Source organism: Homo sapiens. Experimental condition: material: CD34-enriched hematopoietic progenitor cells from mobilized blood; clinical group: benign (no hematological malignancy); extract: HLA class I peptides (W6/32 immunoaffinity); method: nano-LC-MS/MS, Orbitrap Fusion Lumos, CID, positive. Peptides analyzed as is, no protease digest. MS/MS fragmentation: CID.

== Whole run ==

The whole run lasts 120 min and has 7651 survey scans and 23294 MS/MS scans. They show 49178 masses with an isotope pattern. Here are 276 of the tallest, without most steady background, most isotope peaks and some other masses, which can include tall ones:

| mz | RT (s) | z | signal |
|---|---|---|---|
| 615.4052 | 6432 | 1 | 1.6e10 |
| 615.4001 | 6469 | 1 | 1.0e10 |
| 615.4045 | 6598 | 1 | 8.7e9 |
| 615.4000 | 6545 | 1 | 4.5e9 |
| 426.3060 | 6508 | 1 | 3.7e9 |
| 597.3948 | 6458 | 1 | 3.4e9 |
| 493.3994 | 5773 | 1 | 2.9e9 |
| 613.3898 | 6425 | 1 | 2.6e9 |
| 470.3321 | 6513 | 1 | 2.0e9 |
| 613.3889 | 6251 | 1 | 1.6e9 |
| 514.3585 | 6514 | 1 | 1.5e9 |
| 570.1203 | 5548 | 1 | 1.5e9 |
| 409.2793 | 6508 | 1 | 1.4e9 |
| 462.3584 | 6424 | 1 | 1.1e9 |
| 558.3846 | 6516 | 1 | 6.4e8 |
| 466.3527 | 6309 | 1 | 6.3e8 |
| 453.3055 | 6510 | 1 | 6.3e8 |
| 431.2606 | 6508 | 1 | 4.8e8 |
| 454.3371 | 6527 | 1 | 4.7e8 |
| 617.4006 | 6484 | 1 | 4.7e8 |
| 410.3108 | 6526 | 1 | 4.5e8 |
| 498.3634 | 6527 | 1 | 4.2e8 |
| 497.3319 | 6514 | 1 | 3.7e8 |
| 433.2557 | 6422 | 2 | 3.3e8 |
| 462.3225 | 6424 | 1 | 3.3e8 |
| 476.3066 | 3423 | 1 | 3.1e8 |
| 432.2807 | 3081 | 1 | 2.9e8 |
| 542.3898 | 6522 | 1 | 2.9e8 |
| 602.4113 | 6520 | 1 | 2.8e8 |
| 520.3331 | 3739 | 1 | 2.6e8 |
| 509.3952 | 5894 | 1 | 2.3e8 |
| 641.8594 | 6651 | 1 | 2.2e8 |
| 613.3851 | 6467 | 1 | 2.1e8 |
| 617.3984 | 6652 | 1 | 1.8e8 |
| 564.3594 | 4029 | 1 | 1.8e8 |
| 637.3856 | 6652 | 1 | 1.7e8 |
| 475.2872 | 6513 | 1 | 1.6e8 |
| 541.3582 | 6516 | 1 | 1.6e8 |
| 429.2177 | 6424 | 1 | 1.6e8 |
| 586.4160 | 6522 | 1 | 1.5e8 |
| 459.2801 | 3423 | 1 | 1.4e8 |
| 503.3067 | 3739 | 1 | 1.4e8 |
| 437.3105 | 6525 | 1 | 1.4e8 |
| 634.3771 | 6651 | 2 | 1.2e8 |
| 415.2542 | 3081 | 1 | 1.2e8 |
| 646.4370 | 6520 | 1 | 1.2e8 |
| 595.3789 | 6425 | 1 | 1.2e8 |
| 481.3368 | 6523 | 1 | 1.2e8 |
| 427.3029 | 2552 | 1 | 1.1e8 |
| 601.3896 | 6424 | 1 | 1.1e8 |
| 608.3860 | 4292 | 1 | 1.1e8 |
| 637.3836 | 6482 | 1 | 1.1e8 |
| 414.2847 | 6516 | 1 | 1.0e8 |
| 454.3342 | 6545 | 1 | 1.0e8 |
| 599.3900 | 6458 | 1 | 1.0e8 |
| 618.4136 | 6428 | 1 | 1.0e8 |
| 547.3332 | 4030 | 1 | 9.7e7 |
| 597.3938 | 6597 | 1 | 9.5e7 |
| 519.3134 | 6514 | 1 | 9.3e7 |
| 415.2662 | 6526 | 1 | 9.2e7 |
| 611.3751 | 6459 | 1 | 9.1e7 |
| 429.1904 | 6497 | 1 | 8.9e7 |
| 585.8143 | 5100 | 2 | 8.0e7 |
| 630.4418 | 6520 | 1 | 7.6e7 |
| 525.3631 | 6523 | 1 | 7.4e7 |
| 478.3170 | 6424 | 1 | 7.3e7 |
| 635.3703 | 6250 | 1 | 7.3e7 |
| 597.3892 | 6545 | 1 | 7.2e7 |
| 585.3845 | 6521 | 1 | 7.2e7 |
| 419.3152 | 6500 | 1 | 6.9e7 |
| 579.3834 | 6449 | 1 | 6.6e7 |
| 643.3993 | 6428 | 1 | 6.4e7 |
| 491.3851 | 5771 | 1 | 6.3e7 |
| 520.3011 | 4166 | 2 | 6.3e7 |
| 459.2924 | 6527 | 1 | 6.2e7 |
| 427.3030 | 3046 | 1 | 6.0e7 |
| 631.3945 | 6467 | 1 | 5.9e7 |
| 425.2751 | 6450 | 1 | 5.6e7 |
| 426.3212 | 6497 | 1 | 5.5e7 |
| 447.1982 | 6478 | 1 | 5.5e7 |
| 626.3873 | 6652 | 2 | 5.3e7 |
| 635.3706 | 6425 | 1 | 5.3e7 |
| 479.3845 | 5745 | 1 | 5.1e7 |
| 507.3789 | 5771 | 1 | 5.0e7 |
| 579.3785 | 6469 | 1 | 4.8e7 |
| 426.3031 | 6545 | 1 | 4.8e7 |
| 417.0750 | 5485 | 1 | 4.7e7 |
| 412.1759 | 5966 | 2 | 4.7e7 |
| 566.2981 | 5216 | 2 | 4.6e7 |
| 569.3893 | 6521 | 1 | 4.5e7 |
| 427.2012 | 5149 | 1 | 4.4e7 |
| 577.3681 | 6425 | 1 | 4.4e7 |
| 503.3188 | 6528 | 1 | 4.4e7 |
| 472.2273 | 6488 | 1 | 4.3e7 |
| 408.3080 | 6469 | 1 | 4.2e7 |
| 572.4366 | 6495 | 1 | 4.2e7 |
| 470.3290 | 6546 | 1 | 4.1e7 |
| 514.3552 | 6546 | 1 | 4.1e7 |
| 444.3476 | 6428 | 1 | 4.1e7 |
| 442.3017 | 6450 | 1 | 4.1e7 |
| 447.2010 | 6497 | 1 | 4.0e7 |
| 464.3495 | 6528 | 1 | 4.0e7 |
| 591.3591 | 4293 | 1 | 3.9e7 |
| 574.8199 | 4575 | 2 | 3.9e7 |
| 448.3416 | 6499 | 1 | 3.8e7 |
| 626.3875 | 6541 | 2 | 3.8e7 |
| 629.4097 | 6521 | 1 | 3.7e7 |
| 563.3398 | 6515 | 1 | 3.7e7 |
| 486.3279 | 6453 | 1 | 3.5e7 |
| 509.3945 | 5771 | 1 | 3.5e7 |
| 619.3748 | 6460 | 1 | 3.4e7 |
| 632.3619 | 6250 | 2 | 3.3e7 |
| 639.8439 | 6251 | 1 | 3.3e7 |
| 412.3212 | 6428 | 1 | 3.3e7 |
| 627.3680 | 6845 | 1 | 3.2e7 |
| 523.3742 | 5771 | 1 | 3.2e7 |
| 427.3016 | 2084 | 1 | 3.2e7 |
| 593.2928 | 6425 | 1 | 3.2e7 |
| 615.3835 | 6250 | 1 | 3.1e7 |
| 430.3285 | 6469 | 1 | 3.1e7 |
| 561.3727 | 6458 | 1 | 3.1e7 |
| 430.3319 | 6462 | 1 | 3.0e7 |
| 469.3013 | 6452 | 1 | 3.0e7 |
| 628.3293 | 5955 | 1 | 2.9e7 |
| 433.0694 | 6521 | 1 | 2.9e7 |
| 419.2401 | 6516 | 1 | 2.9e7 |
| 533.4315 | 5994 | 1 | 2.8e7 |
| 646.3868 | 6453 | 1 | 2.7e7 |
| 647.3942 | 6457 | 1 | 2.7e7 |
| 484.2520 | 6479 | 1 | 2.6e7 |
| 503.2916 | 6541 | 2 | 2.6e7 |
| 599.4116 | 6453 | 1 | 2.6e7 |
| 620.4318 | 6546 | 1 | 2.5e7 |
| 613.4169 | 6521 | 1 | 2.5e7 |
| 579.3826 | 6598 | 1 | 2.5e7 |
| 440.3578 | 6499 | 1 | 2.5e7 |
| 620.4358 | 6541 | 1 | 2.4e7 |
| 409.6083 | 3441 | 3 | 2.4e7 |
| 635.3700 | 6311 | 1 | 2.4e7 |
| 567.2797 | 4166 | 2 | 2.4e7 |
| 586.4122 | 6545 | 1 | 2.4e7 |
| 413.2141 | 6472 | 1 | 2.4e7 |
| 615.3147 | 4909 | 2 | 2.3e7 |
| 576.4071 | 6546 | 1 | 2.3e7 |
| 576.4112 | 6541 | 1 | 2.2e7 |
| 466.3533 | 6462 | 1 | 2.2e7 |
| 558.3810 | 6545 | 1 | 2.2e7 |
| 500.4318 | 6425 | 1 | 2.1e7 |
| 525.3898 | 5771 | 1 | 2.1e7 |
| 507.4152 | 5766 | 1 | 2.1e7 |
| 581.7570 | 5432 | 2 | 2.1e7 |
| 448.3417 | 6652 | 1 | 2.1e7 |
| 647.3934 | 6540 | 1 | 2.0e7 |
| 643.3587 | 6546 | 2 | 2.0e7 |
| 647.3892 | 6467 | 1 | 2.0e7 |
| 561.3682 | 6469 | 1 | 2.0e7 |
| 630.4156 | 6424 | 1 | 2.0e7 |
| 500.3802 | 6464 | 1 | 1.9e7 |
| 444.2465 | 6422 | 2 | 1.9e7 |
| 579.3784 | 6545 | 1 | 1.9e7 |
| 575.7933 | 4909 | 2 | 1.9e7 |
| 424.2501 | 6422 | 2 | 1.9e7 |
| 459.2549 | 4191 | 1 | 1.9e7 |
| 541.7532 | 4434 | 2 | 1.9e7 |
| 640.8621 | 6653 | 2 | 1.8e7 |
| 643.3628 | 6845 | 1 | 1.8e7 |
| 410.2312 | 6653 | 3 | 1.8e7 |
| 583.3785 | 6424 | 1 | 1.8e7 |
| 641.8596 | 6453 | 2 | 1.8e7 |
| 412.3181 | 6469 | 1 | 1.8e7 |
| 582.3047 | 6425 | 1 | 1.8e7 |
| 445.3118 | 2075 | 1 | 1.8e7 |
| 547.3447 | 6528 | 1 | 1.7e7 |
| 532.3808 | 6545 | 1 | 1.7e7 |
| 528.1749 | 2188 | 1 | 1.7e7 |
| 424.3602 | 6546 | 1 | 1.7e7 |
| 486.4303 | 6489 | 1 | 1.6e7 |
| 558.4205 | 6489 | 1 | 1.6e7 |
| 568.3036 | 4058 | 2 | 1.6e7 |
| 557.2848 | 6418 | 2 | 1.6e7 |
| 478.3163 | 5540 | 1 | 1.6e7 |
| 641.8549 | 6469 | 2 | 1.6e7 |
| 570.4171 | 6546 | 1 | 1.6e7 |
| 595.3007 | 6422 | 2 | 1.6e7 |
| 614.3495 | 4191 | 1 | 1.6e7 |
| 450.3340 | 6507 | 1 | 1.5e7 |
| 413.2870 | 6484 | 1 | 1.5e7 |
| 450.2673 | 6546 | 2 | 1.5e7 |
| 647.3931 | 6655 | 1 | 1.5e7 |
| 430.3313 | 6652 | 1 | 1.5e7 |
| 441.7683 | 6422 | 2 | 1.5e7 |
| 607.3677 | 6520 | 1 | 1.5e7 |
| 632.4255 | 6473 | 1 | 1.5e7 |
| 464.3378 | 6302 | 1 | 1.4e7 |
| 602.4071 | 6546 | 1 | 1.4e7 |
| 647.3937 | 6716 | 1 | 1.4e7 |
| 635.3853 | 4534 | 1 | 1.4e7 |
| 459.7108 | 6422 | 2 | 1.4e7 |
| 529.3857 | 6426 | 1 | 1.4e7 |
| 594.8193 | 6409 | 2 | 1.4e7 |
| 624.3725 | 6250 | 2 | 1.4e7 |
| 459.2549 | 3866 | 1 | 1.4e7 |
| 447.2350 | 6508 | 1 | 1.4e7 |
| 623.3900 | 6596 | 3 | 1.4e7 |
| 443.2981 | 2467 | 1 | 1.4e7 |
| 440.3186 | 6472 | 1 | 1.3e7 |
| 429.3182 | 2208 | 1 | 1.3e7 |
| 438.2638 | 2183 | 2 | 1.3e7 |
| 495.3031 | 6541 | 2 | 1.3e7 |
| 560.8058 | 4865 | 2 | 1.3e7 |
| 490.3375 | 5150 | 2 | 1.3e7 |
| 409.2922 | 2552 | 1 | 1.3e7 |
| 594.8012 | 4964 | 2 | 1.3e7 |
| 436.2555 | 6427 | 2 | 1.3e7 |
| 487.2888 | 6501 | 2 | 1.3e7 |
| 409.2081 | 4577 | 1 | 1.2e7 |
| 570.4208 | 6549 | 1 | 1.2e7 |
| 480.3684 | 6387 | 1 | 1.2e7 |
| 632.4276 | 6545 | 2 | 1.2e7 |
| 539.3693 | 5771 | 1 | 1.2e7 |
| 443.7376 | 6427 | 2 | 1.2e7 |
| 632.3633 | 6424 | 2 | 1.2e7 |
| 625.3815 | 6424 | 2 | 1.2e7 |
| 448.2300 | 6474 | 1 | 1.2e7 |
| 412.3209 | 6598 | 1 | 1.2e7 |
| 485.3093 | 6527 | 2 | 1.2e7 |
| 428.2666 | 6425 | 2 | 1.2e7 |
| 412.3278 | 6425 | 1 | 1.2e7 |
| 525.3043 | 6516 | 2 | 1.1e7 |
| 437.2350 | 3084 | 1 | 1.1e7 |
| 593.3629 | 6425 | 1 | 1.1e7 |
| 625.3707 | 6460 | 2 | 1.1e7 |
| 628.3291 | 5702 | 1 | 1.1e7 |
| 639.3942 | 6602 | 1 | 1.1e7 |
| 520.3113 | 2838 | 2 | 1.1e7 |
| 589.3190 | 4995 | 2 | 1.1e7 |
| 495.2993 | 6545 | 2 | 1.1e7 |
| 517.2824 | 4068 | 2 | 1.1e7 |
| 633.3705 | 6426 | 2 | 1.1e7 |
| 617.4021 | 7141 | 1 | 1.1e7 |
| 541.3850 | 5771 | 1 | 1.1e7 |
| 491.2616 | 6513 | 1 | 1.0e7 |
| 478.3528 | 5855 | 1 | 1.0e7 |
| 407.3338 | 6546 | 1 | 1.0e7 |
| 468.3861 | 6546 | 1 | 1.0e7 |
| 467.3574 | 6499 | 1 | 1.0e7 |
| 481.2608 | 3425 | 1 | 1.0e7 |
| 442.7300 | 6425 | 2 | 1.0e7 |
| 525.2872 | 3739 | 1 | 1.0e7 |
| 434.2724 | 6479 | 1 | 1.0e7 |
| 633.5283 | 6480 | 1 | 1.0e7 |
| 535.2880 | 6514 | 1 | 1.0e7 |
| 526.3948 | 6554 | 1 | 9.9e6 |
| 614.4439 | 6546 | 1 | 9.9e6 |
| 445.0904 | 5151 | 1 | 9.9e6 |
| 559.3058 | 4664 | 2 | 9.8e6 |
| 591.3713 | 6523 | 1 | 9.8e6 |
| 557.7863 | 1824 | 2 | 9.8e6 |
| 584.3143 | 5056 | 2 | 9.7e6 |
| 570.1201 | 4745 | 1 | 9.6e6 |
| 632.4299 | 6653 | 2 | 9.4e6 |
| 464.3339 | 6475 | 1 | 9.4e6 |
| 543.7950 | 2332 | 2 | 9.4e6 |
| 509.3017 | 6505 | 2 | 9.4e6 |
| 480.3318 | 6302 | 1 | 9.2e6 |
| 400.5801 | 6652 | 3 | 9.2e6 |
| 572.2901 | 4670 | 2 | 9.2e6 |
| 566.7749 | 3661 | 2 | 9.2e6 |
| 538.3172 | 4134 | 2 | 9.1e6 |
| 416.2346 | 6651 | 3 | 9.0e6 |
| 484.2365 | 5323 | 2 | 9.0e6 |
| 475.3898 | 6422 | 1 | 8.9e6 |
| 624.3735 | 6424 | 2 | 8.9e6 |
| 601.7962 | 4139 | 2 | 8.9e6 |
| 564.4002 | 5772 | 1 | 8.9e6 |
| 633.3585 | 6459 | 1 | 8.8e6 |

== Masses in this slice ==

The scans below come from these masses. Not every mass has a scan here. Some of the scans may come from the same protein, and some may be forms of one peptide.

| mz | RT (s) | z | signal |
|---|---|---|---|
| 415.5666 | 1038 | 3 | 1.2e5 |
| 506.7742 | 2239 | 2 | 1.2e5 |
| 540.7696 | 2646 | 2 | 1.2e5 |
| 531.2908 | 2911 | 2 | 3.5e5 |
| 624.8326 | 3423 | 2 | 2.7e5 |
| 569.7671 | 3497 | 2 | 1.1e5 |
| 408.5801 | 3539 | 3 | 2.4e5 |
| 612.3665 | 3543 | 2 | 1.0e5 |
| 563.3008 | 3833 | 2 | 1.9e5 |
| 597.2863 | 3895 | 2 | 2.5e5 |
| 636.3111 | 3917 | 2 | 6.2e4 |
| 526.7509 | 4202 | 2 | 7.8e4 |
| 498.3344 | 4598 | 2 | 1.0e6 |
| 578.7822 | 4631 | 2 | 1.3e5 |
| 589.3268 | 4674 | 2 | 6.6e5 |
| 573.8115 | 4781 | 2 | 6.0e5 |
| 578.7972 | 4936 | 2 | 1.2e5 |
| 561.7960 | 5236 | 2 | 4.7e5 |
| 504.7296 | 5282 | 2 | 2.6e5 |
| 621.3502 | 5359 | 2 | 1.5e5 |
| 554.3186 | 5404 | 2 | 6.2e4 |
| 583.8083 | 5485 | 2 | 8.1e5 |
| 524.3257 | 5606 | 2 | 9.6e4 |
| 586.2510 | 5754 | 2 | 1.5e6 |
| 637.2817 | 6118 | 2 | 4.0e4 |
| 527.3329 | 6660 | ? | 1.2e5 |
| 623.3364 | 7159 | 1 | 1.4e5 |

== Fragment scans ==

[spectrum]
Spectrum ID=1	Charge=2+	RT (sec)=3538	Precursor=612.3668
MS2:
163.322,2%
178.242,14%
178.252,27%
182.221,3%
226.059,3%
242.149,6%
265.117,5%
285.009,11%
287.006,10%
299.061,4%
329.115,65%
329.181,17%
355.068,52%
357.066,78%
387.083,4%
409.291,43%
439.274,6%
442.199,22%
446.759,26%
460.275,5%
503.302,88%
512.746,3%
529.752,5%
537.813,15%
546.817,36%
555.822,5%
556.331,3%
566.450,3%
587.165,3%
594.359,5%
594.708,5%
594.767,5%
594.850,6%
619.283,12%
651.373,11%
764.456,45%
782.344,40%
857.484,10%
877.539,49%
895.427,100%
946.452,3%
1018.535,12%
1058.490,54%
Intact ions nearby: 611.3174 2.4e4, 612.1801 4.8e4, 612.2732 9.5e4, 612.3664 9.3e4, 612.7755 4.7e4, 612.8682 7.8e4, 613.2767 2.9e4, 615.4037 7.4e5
Match: LPRHFIIQSL, probability 0.99
Source protein: Tyrosine-protein kinase Fes/Fps (FES, P07332)
Peak identities: 329.181 (y3-H2O), 439.274 (b7++), 460.275 (y4), 503.302 (b8++), 537.813 (b9-H2O++), 546.817 (b9++), 555.822 (y9++), 556.331 (y5-NH3), 651.373 (b5), 764.456 (b6), 857.484 (y7), 877.539 (b7)

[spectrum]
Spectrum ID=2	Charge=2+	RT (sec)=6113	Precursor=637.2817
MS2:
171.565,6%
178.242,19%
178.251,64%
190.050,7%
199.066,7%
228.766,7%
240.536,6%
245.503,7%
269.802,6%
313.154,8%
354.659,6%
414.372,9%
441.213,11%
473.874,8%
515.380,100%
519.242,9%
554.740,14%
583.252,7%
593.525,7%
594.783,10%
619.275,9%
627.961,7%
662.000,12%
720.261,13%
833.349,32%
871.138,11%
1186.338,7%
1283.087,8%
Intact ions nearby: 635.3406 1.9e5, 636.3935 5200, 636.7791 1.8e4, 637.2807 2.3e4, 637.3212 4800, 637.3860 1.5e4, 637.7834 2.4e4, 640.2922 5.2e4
Match: EEM(ox)QWIQFF, probability 0.90
Source protein: tRNA (32-2'-O)-methyltransferase regulator THADA (THADA, Q6YHU6)
Peak identities: 313.154 (y2), 441.213 (y3), 720.261 (b5), 833.349 (b6)

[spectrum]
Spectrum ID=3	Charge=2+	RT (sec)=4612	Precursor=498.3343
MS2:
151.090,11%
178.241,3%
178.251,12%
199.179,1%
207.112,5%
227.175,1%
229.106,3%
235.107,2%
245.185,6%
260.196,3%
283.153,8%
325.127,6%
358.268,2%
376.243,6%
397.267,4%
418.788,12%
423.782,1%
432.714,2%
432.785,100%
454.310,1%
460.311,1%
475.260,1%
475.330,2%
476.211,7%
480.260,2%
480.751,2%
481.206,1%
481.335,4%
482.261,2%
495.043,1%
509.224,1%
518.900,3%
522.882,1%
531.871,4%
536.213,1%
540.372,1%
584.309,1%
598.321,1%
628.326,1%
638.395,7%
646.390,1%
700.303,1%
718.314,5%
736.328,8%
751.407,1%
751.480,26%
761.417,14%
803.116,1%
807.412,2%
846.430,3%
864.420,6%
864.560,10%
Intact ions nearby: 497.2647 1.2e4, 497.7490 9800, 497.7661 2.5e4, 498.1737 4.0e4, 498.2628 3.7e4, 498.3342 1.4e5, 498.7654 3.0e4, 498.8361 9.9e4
Match: LLARPSLLL, probability 0.55; or ALRLPSLLL, probability 0.40
Source protein: Glycine--tRNA ligase (GARS1, P41250), if the peptide is right
Peak identities, taking the likeliest candidate: 199.179 (a2), 227.175 (b2), 245.185 (y2), 358.268 (y3), 376.243 (b7++), 423.782 (b8-H2O++), 432.785 (b8++), 454.310 (b4), 638.395 (b6), 751.480 (b7), 864.560 (b8)

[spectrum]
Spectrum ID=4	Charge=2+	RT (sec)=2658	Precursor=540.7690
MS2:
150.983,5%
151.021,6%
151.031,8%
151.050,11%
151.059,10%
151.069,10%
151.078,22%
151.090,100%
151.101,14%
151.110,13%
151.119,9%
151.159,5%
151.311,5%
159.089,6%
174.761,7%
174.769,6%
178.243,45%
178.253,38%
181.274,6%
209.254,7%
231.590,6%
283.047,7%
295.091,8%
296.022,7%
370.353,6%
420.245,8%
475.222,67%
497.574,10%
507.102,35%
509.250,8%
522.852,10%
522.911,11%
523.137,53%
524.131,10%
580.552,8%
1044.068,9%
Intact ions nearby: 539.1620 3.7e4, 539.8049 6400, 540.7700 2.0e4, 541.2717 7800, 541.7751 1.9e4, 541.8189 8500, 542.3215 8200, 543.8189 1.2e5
Match: none found

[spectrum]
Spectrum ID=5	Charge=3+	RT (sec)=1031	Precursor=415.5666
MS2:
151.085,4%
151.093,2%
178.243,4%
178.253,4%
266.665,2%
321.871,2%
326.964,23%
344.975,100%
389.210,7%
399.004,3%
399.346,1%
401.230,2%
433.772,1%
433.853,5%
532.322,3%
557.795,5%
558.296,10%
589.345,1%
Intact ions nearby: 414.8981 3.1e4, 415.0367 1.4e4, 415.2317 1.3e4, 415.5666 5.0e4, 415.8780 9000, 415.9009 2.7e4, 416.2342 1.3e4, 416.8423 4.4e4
Match: RQKENGPFLR, probability 0.60; or other, probability 0.40
Source protein: Prominin-1 (PROM1, O43490), if the peptide is right
Peak identities: 266.665 (y4++), 532.322 (y4), 589.345 (y5)

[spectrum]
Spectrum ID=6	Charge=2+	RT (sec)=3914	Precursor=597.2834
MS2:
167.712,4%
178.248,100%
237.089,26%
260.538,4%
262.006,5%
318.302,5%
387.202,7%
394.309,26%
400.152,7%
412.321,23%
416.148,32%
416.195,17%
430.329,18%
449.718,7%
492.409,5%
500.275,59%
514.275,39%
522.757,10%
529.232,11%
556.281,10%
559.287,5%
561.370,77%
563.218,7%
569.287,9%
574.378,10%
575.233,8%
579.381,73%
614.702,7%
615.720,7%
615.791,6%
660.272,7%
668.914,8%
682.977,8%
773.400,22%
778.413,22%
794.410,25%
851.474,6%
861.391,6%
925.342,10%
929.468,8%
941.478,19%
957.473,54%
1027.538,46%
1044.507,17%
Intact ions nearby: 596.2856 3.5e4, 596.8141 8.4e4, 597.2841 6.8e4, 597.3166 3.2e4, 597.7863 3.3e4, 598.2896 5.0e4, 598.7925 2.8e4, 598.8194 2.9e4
Match: KYLEM(ox)IYSM, probability 0.98
Source protein: Importin-7 (IPO7, O95373)
Peak identities: 237.089 (y2), 400.152 (y3), 522.757 (b8++), 660.272 (y5), 794.410 (b6), 957.473 (b7), 1044.507 (b8)

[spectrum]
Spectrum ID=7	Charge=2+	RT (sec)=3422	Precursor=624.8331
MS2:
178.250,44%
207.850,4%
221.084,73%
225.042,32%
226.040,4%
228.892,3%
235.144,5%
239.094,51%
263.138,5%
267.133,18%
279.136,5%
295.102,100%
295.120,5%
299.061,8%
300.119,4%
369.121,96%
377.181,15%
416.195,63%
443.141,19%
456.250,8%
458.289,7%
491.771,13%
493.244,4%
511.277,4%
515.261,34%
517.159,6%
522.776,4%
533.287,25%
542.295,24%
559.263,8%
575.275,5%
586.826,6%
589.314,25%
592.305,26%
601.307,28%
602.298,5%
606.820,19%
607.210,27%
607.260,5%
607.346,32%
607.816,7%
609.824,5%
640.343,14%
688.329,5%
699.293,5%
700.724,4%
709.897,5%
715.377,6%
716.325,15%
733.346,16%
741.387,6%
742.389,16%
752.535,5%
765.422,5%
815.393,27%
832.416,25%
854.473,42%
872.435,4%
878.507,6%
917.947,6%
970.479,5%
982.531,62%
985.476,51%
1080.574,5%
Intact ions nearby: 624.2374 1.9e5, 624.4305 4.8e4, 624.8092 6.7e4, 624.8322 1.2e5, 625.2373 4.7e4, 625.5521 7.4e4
Match: APSDLRTIQTF, probability 0.99
Source protein: PHD finger protein 23 (PHF23, Q9BUL5)
Peak identities: 267.133 (y2), 300.119 (PSD internal), 377.181 (y3-H2O), 491.771 (b9++), 533.287 (b10-H2O++), 542.295 (b10++), 589.314 (y10++), 592.305 (y5-NH3), 640.343 (b6), 741.387 (b7), 765.422 (y6), 854.473 (b8), 878.507 (y7), 982.531 (b9), 1080.574 (y9)

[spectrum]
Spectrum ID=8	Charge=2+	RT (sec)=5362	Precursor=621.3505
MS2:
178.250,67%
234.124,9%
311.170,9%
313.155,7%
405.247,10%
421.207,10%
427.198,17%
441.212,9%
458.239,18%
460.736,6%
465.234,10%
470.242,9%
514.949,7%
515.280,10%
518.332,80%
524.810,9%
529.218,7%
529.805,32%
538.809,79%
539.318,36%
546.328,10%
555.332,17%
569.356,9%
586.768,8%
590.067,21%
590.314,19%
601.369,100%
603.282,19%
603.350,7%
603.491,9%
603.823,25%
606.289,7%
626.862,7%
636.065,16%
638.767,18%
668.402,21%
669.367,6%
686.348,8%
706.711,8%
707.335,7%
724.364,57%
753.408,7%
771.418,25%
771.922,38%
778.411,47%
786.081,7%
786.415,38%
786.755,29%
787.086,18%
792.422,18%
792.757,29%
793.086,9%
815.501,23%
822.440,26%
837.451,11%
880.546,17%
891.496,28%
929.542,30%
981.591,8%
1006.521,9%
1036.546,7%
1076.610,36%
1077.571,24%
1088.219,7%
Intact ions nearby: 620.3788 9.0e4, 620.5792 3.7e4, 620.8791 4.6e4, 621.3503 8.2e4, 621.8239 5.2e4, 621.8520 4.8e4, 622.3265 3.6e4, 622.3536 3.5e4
Match: KYLLTPVNFF, probability 0.99
Source protein: 5' exonuclease Apollo (DCLRE1B, Q9H816)
Peak identities: 311.170 (PVN internal), 313.155 (y2), 405.247 (b3), 427.198 (y3), 458.239 (PVNF internal), 518.332 (b4), 529.805 (b9-H2O++), 538.809 (b9++), 601.369 (b5-H2O), 606.289 (y5-NH3), 707.335 (y6-NH3), 724.364 (y6), 815.501 (b7), 837.451 (y7), 929.542 (b8), 1076.610 (b9)
Another precursor seems to contribute: KEYPFILDAF, 2+, precursor 621.82. Ions: 421.207 (b3), 465.234 (y4), 778.411 (b6), 822.440 (y7), 891.496 (b7), 1006.521 (b8)

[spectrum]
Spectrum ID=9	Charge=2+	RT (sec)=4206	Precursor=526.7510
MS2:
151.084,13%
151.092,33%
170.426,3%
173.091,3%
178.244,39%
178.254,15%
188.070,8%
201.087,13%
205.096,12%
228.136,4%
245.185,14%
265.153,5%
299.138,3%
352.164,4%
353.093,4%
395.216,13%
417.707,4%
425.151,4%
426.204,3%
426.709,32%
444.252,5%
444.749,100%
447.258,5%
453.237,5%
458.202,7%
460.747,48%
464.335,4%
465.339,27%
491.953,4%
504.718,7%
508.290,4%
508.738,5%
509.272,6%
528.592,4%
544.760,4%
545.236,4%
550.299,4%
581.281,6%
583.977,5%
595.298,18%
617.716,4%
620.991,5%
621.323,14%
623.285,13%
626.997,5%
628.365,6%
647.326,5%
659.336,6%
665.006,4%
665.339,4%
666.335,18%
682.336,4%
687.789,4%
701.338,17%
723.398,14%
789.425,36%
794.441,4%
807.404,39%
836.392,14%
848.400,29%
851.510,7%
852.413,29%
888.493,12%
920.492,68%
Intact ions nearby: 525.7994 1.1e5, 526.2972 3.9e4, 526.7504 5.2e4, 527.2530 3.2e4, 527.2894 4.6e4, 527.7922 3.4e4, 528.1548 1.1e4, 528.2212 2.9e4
Match: AEWASRFW, probability 0.99
Source protein: ER membrane protein complex subunit 1 (EMC1, Q8N766)
Peak identities: 173.091 (a2), 201.087 (b2), 205.096 (y1), 352.164 (y2), 417.707 (y6-H2O++), 426.709 (y6++), 458.202 (b4), 545.236 (b5), 595.298 (y4), 666.335 (y5), 701.338 (b6), 848.400 (b7), 852.413 (y6)

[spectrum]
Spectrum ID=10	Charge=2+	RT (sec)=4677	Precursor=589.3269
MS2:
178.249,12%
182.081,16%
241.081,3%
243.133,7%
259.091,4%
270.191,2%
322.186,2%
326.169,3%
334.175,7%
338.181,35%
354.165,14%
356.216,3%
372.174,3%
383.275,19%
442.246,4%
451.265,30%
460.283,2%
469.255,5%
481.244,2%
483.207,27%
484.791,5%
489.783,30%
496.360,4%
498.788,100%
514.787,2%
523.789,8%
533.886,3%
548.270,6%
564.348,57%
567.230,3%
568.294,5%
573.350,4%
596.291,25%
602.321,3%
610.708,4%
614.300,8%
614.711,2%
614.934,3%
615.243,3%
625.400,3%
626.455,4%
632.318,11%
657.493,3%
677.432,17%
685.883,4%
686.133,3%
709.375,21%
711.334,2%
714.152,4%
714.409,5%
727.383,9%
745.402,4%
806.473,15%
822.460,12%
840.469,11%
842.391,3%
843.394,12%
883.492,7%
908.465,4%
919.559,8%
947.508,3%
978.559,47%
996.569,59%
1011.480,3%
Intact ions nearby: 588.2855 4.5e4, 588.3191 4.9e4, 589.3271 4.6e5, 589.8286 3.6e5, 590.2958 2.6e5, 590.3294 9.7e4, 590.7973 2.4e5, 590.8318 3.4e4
Match: EEIEILLRY, probability 0.99
Source protein: Ribosomal protein S6 kinase alpha-3 (RPS6KA3, P51812) (or a close relative)
Peak identities: 182.081 (y1), 241.081 (b2-H2O), 243.133 (EI internal), 259.091 (b2), 270.191 (LR internal), 338.181 (y2), 354.165 (b3-H2O), 356.216 (IEI internal), 372.174 (b3), 383.275 (LLR internal), 451.265 (y3), 460.283 (y7++), 483.207 (b4-H2O), 489.783 (b8-H2O++), 496.360 (ILLR internal), 498.788 (b8++), 564.348 (y4), 596.291 (b5-H2O), 614.300 (b5), 677.432 (y5), 709.375 (b6-H2O), 727.383 (b6), 806.473 (y6), 822.460 (b7-H2O), 840.469 (b7), 919.559 (y7), 978.559 (b8-H2O), 996.569 (b8)
Another precursor seems to contribute: AAEYLYFFR, 2+, precursor 590.30. Ions: 322.186 (y2), 469.255 (y3), 548.270 (b5), 632.318 (y4), 711.334 (b6), 745.402 (y5), 908.465 (y6)

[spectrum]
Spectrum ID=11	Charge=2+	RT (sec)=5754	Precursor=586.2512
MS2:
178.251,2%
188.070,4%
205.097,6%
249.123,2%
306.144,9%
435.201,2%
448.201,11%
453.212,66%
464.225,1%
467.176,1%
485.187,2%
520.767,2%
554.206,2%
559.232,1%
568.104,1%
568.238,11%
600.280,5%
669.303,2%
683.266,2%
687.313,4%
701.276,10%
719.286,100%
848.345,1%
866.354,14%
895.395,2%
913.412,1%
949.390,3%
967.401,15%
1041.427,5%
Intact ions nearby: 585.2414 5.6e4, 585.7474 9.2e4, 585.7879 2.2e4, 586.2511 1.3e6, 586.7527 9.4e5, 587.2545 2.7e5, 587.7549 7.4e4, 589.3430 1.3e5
Match: EEPESFFTW, probability 0.99
Source protein: Protein SET (SET, Q01105) (or a close relative)
Peak identities: 205.097 (y1), 249.123 (FT internal), 306.144 (y2), 435.201 (y3-H2O), 453.212 (y3), 467.176 (b4-H2O), 485.187 (b4), 554.206 (b5-H2O), 600.280 (y4), 669.303 (y5-H2O), 687.313 (y5), 701.276 (b6-H2O), 719.286 (b6), 848.345 (b7-H2O), 866.354 (b7), 895.395 (y7-H2O), 913.412 (y7), 949.390 (b8-H2O), 967.401 (b8)

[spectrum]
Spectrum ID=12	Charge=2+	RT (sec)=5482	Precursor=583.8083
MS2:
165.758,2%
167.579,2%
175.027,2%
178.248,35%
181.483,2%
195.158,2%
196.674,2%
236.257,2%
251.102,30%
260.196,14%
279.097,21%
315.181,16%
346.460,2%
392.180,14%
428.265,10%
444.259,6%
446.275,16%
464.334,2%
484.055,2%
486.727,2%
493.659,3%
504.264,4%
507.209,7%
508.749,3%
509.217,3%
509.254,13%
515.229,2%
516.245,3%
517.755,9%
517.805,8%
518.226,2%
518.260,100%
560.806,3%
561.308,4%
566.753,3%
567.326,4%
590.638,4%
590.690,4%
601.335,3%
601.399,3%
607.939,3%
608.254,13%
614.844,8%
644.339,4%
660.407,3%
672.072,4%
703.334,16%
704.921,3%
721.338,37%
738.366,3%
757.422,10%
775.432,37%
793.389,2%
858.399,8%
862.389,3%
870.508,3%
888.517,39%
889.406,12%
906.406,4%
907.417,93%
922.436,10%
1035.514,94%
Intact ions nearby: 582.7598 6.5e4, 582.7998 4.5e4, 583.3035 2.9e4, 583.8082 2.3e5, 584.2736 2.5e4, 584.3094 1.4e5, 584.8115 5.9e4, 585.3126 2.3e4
Match: DYIDTIWKI, probability 0.99
Source protein: Carnosine N-methyltransferase (CARNMT1, Q8N4J0)
Peak identities: 251.102 (a2), 260.196 (y2), 279.097 (b2), 315.181 (WK internal), 392.180 (b3), 428.265 (y3-H2O), 446.275 (y3), 507.209 (b4), 509.254 (b8-H2O++), 516.245 (DTIW internal), 518.260 (b8++), 608.254 (b5), 660.407 (y5), 703.334 (b6-H2O), 721.338 (b6), 757.422 (y6-H2O), 775.432 (y6), 870.508 (y7-H2O), 888.517 (y7), 889.406 (b7-H2O), 907.417 (b7), 1035.514 (b8)

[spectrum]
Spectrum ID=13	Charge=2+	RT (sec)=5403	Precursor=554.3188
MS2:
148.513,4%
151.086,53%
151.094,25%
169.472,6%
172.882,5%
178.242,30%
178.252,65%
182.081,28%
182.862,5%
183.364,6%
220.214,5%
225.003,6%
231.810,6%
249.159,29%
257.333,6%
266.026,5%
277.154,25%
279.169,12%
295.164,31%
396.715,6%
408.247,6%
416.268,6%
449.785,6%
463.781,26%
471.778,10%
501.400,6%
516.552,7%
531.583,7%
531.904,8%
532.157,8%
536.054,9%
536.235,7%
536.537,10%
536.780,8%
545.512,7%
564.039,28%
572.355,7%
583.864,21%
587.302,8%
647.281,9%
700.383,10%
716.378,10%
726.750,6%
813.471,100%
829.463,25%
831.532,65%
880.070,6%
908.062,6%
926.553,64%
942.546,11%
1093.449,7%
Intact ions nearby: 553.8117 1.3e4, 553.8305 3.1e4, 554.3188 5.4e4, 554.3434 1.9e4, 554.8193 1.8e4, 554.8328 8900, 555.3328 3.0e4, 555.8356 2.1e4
Match: not identified

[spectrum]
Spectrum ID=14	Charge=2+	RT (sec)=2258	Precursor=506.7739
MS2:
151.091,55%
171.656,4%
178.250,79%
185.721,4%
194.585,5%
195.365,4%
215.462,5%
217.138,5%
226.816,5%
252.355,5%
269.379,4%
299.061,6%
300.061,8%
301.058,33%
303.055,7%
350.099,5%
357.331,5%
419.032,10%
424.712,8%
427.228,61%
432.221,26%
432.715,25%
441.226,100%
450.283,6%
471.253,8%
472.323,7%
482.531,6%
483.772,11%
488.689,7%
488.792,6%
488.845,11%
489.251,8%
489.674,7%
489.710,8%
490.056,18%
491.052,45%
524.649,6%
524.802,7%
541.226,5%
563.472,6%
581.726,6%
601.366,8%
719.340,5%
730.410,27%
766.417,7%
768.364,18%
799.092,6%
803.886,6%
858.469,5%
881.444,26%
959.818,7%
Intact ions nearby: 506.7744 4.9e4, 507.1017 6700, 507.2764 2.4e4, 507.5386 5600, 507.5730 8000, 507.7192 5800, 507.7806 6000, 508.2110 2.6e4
Match: GPQEERALL, probability 0.99
Source protein: Rab-interacting lysosomal protein (RILP, Q96NA2)
Peak identities: 432.221 (b8-H2O++), 432.715 (b8-NH3++), 441.226 (b8++), 472.323 (y4), 541.226 (b5), 601.366 (y5), 730.410 (y6), 768.364 (b7), 858.469 (y7), 881.444 (b8)

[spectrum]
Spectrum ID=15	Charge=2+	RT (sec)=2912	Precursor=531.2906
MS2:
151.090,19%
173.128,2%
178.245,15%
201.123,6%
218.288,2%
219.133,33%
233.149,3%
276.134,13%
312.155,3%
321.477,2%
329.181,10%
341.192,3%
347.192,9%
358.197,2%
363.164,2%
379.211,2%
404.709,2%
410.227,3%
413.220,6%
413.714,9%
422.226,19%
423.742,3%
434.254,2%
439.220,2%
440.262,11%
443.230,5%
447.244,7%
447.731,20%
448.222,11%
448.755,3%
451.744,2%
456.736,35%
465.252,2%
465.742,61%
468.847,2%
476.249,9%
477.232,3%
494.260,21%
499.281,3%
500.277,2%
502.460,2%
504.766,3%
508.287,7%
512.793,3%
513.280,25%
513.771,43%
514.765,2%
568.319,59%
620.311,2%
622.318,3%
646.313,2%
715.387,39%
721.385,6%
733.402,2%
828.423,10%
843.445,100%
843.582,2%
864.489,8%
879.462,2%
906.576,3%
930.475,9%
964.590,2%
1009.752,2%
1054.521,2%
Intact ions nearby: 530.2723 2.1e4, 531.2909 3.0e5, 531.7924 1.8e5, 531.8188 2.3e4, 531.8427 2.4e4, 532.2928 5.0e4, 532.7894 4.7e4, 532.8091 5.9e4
Match: SPRVQFQSL, probability 0.99
Source protein: Zinc finger protein 655 (ZNF655, Q8N720)
Peak identities: 201.123 (y2-H2O), 219.133 (y2), 276.134 (QF internal), 329.181 (y3-H2O), 341.192 (b3), 347.192 (y3), 358.197 (b6++), 363.164 (FQS internal), 413.220 (b7-H2O++), 413.714 (b7-NH3++), 422.226 (b7++), 440.262 (b4), 456.736 (b8-H2O++), 465.742 (b8++), 476.249 (y4-H2O), 477.232 (y4-NH3), 494.260 (y4), 568.319 (b5), 622.318 (y5), 715.387 (b6), 721.385 (y6), 843.445 (b7), 930.475 (b8)

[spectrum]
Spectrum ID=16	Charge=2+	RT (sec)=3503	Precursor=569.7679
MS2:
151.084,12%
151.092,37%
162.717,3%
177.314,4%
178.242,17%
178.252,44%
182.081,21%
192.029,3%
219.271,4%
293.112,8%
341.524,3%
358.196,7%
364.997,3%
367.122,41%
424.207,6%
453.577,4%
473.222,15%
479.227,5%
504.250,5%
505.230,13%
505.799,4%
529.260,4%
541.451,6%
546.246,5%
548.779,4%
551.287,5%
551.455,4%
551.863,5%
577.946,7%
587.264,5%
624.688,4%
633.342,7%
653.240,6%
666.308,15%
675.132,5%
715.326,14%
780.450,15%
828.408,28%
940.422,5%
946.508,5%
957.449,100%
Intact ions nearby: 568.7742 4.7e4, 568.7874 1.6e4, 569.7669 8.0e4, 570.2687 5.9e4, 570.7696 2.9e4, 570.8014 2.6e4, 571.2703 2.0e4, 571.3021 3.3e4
Match: TELENQLEY, probability 0.99
Source protein: Serine/threonine-protein kinase TAO3 (TAOK3, Q9H2K8)
Peak identities: 182.081 (y1), 293.112 (y2-H2O), 424.207 (y3), 473.222 (b4), 587.264 (b5), 666.308 (y5), 715.326 (b6), 828.408 (b7), 940.422 (b8-NH3), 957.449 (b8)

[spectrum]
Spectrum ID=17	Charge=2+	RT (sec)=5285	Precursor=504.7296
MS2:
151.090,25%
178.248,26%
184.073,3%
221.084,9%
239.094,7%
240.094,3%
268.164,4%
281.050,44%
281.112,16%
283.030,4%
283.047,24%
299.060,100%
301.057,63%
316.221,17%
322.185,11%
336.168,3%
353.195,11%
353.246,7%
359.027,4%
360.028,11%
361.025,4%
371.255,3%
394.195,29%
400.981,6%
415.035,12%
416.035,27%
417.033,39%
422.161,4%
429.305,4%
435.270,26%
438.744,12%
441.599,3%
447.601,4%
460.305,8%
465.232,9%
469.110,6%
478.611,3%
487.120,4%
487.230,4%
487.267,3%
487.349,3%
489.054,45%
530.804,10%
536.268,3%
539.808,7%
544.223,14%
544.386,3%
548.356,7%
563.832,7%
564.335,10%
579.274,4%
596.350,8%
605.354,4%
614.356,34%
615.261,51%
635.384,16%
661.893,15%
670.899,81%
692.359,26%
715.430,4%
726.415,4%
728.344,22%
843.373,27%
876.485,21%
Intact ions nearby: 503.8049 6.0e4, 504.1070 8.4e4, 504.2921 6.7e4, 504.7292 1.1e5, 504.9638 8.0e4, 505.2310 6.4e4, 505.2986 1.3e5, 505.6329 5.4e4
Match: DEIDAALDF, probability 0.99
Source protein: Structural maintenance of chromosomes protein 4 (SMC4, Q9NTJ3)
Peak identities: 281.112 (y2), 394.195 (y3), 465.232 (y4), 536.268 (y5), 544.223 (b5), 615.261 (b6), 728.344 (b7), 843.373 (b8)

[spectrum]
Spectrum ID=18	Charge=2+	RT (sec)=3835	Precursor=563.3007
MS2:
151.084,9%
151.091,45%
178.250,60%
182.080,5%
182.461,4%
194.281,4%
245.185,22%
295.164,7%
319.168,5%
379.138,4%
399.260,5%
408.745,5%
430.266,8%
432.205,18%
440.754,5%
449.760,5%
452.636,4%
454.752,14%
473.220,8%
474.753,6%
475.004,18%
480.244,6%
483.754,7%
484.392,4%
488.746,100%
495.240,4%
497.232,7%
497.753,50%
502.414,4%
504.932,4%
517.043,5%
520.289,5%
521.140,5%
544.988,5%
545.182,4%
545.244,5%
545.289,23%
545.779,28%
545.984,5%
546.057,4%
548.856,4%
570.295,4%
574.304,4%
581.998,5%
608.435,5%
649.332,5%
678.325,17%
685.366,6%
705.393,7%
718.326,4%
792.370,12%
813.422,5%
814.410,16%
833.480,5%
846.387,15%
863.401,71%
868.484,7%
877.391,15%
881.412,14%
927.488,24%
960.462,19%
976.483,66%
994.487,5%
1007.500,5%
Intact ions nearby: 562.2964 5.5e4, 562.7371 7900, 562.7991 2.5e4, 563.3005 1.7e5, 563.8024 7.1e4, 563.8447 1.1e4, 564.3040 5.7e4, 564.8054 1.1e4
Match: EYKFQNALL, probability 0.99
Source protein: Albumin (ALB, P02768)
Peak identities: 245.185 (y2), 430.266 (y4), 432.205 (b7-H2O++), 488.746 (b8-H2O++), 497.753 (b8++), 678.325 (b5-H2O), 705.393 (y6), 792.370 (b6-H2O), 833.480 (y7), 863.401 (b7-H2O), 881.412 (b7), 976.483 (b8-H2O), 994.487 (b8)

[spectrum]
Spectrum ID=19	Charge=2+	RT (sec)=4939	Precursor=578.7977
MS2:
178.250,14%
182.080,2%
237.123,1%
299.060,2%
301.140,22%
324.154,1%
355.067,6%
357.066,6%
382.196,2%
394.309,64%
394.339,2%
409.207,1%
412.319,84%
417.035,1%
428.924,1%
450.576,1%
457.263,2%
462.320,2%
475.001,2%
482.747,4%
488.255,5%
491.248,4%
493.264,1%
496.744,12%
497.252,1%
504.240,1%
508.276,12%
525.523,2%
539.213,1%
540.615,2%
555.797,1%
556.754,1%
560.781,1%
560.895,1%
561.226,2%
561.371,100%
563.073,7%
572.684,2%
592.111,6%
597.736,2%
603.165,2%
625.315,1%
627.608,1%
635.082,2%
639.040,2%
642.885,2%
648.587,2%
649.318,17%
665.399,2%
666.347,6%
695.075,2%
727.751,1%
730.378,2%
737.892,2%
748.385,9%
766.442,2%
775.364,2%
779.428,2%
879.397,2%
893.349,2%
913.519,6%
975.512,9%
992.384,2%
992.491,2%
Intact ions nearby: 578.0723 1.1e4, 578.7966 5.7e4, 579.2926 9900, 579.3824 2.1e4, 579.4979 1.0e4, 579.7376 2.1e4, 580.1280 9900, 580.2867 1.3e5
Match: TEFIGTVNIY, probability 0.90
Source protein: Lipopolysaccharide-responsive and beige-like anchor protein (LRBA, P50851)
Peak identities: 182.080 (y1), 409.207 (y3), 491.248 (b4), 508.276 (y4), 649.318 (b6), 666.347 (y6), 730.378 (b7-H2O), 748.385 (b7), 779.428 (y7), 975.512 (b9)

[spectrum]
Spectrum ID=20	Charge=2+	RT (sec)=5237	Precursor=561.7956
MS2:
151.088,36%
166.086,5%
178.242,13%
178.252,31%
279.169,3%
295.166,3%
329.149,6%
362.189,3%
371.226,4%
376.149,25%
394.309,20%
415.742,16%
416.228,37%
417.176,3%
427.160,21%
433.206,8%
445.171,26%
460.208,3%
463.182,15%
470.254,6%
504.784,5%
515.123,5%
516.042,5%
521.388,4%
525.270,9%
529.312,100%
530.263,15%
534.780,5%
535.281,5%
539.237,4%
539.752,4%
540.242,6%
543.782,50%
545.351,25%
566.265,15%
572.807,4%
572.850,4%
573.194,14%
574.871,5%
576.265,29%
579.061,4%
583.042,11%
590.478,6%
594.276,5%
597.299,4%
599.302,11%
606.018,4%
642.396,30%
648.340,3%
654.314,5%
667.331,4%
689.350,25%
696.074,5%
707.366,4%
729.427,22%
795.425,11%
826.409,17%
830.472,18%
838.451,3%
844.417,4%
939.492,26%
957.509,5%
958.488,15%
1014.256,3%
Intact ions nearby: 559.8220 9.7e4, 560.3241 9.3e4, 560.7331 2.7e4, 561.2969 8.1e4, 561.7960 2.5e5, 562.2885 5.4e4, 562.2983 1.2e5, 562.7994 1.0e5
Match: EYTSILHLF, probability 0.99
Source protein: Leucine-rich repeats and immunoglobulin-like domains protein 2 (LRIG2, O94898)
Peak identities: 166.086 (y1), 279.169 (y2), 376.149 (b3-H2O), 415.742 (y7++), 416.228 (y3), 463.182 (b4-H2O), 470.254 (b8-H2O++), 529.312 (y4), 576.265 (b5-H2O), 594.276 (b5), 642.396 (y5), 689.350 (b6-H2O), 729.427 (y6), 826.409 (b7-H2O), 830.472 (y7), 844.417 (b7), 939.492 (b8-H2O), 957.509 (b8)

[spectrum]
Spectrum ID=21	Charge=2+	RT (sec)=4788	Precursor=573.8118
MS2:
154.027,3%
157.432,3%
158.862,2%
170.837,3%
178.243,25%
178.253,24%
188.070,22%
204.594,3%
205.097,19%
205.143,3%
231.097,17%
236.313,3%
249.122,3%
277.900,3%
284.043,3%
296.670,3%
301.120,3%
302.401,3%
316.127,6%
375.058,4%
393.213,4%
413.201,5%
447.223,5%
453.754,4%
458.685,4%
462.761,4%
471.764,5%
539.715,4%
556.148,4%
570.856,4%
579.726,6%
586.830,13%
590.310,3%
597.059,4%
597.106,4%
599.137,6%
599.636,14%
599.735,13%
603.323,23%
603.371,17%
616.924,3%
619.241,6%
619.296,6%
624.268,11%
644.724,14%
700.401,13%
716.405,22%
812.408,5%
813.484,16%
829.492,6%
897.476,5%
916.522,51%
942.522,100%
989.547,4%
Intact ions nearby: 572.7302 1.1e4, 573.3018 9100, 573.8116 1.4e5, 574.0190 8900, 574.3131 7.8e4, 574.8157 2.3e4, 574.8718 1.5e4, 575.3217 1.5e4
Match: TESLLRLEW, probability 0.99
Source protein: tRNA (32-2'-O)-methyltransferase regulator THADA (THADA, Q6YHU6)
Peak identities: 205.097 (y1), 231.097 (b2), 316.127 (y2-H2O), 413.201 (b4-H2O), 447.223 (y3), 462.761 (b8-H2O++), 471.764 (b8++), 603.323 (y4), 700.401 (b6), 716.405 (y5), 813.484 (b7), 829.492 (y6), 916.522 (y7), 942.522 (b8)

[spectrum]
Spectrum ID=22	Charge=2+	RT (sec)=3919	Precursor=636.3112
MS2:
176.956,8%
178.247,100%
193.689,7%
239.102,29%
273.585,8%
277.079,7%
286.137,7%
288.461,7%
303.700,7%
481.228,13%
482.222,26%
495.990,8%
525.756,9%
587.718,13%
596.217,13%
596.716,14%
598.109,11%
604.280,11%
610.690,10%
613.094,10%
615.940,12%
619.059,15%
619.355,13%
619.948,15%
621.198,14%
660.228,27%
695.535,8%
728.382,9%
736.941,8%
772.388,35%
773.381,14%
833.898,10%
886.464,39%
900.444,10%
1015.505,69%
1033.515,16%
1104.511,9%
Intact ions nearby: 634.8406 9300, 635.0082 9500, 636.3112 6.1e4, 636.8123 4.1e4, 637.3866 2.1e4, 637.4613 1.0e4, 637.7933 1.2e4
Match: EELQKYLEGY, probability 0.90
Source protein: cGMP-dependent protein kinase 2 (PRKG2, Q13237)
Peak identities: 239.102 (y2), 481.228 (y4), 482.222 (b4-H2O), 772.388 (y6), 773.381 (b6-H2O), 886.464 (b7-H2O), 900.444 (y7), 1015.505 (b8-H2O), 1033.515 (b8)

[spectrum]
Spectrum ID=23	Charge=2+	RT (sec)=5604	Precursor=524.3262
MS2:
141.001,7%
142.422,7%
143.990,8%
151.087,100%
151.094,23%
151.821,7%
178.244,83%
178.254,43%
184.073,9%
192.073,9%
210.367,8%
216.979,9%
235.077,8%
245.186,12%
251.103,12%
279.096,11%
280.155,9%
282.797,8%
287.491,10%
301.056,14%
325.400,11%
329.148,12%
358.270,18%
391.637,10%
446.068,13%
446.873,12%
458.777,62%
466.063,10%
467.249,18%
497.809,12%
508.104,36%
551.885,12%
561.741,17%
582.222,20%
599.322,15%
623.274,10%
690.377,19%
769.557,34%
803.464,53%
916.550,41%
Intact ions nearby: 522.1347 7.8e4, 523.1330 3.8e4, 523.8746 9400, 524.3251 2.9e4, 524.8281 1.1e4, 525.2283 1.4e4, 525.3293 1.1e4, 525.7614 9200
Match: DYAKVLLLI, probability 0.98
Source protein: ER membrane protein complex subunit 1 (EMC1, Q8N766)
Peak identities: 245.186 (y2), 251.103 (a2), 279.096 (b2), 358.270 (y3), 458.777 (b8++), 690.377 (b6), 769.557 (y7), 803.464 (b7), 916.550 (b8)

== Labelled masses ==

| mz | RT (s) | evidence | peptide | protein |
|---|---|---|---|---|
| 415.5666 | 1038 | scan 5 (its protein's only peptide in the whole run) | RQKENGPFLR (uncertain) | PROM1, if the peptide is right (rests on one peptide) |
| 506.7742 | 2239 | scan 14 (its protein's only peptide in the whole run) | GPQEERALL | RILP (rests on one peptide) |
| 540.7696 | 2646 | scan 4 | unknown | - |
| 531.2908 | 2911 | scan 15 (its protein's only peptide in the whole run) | SPRVQFQSL | ZNF655 (rests on one peptide) |
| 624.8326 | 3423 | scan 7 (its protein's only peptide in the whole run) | APSDLRTIQTF | PHF23 (rests on one peptide) |
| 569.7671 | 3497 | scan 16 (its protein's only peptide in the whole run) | TELENQLEY | TAOK3 (rests on one peptide) |
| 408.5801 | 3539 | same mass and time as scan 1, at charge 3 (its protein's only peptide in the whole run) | LPRHFIIQSL | FES (rests on one peptide) |
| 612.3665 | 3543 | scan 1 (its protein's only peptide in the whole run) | LPRHFIIQSL | FES (rests on one peptide) |
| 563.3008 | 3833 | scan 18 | EYKFQNALL | ALB |
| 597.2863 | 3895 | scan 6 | KYLEM(ox)IYSM | IPO7 |
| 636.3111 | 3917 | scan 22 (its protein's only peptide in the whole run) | EELQKYLEGY | PRKG2 (rests on one peptide) |
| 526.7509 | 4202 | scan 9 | AEWASRFW | EMC1 |
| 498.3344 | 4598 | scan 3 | LLARPSLLL (uncertain) | GARS1, if the peptide is right |
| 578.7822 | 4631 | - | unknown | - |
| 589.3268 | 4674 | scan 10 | EEIEILLRY | RPS6KA3 (or a close relative) |
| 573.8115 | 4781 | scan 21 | TESLLRLEW | THADA |
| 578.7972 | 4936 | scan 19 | TEFIGTVNIY | LRBA |
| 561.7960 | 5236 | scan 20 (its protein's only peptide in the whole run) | EYTSILHLF | LRIG2 (rests on one peptide) |
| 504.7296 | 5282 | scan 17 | DEIDAALDF | SMC4 |
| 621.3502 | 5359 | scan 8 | KYLLTPVNFF | DCLRE1B |
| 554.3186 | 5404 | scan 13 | unknown | - |
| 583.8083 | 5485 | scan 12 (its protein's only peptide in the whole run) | DYIDTIWKI | CARNMT1 (rests on one peptide) |
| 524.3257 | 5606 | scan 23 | DYAKVLLLI | EMC1 |
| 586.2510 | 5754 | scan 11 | EEPESFFTW | SET (or a close relative) |
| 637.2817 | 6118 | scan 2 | EEM(ox)QWIQFF | THADA |
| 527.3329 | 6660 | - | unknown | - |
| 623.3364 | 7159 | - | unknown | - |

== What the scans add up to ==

- Scans 2 and 21: 2 peptides of tRNA (32-2'-O)-methyltransferase regulator THADA (THADA, Q6YHU6). These scans cover residues 441-449 and 658-666 of its 1953 residues.
- Scans 9 and 23: 2 peptides of ER membrane protein complex subunit 1 (EMC1, Q8N766). These scans cover residues 3-10 and 635-643 of its 993 residues.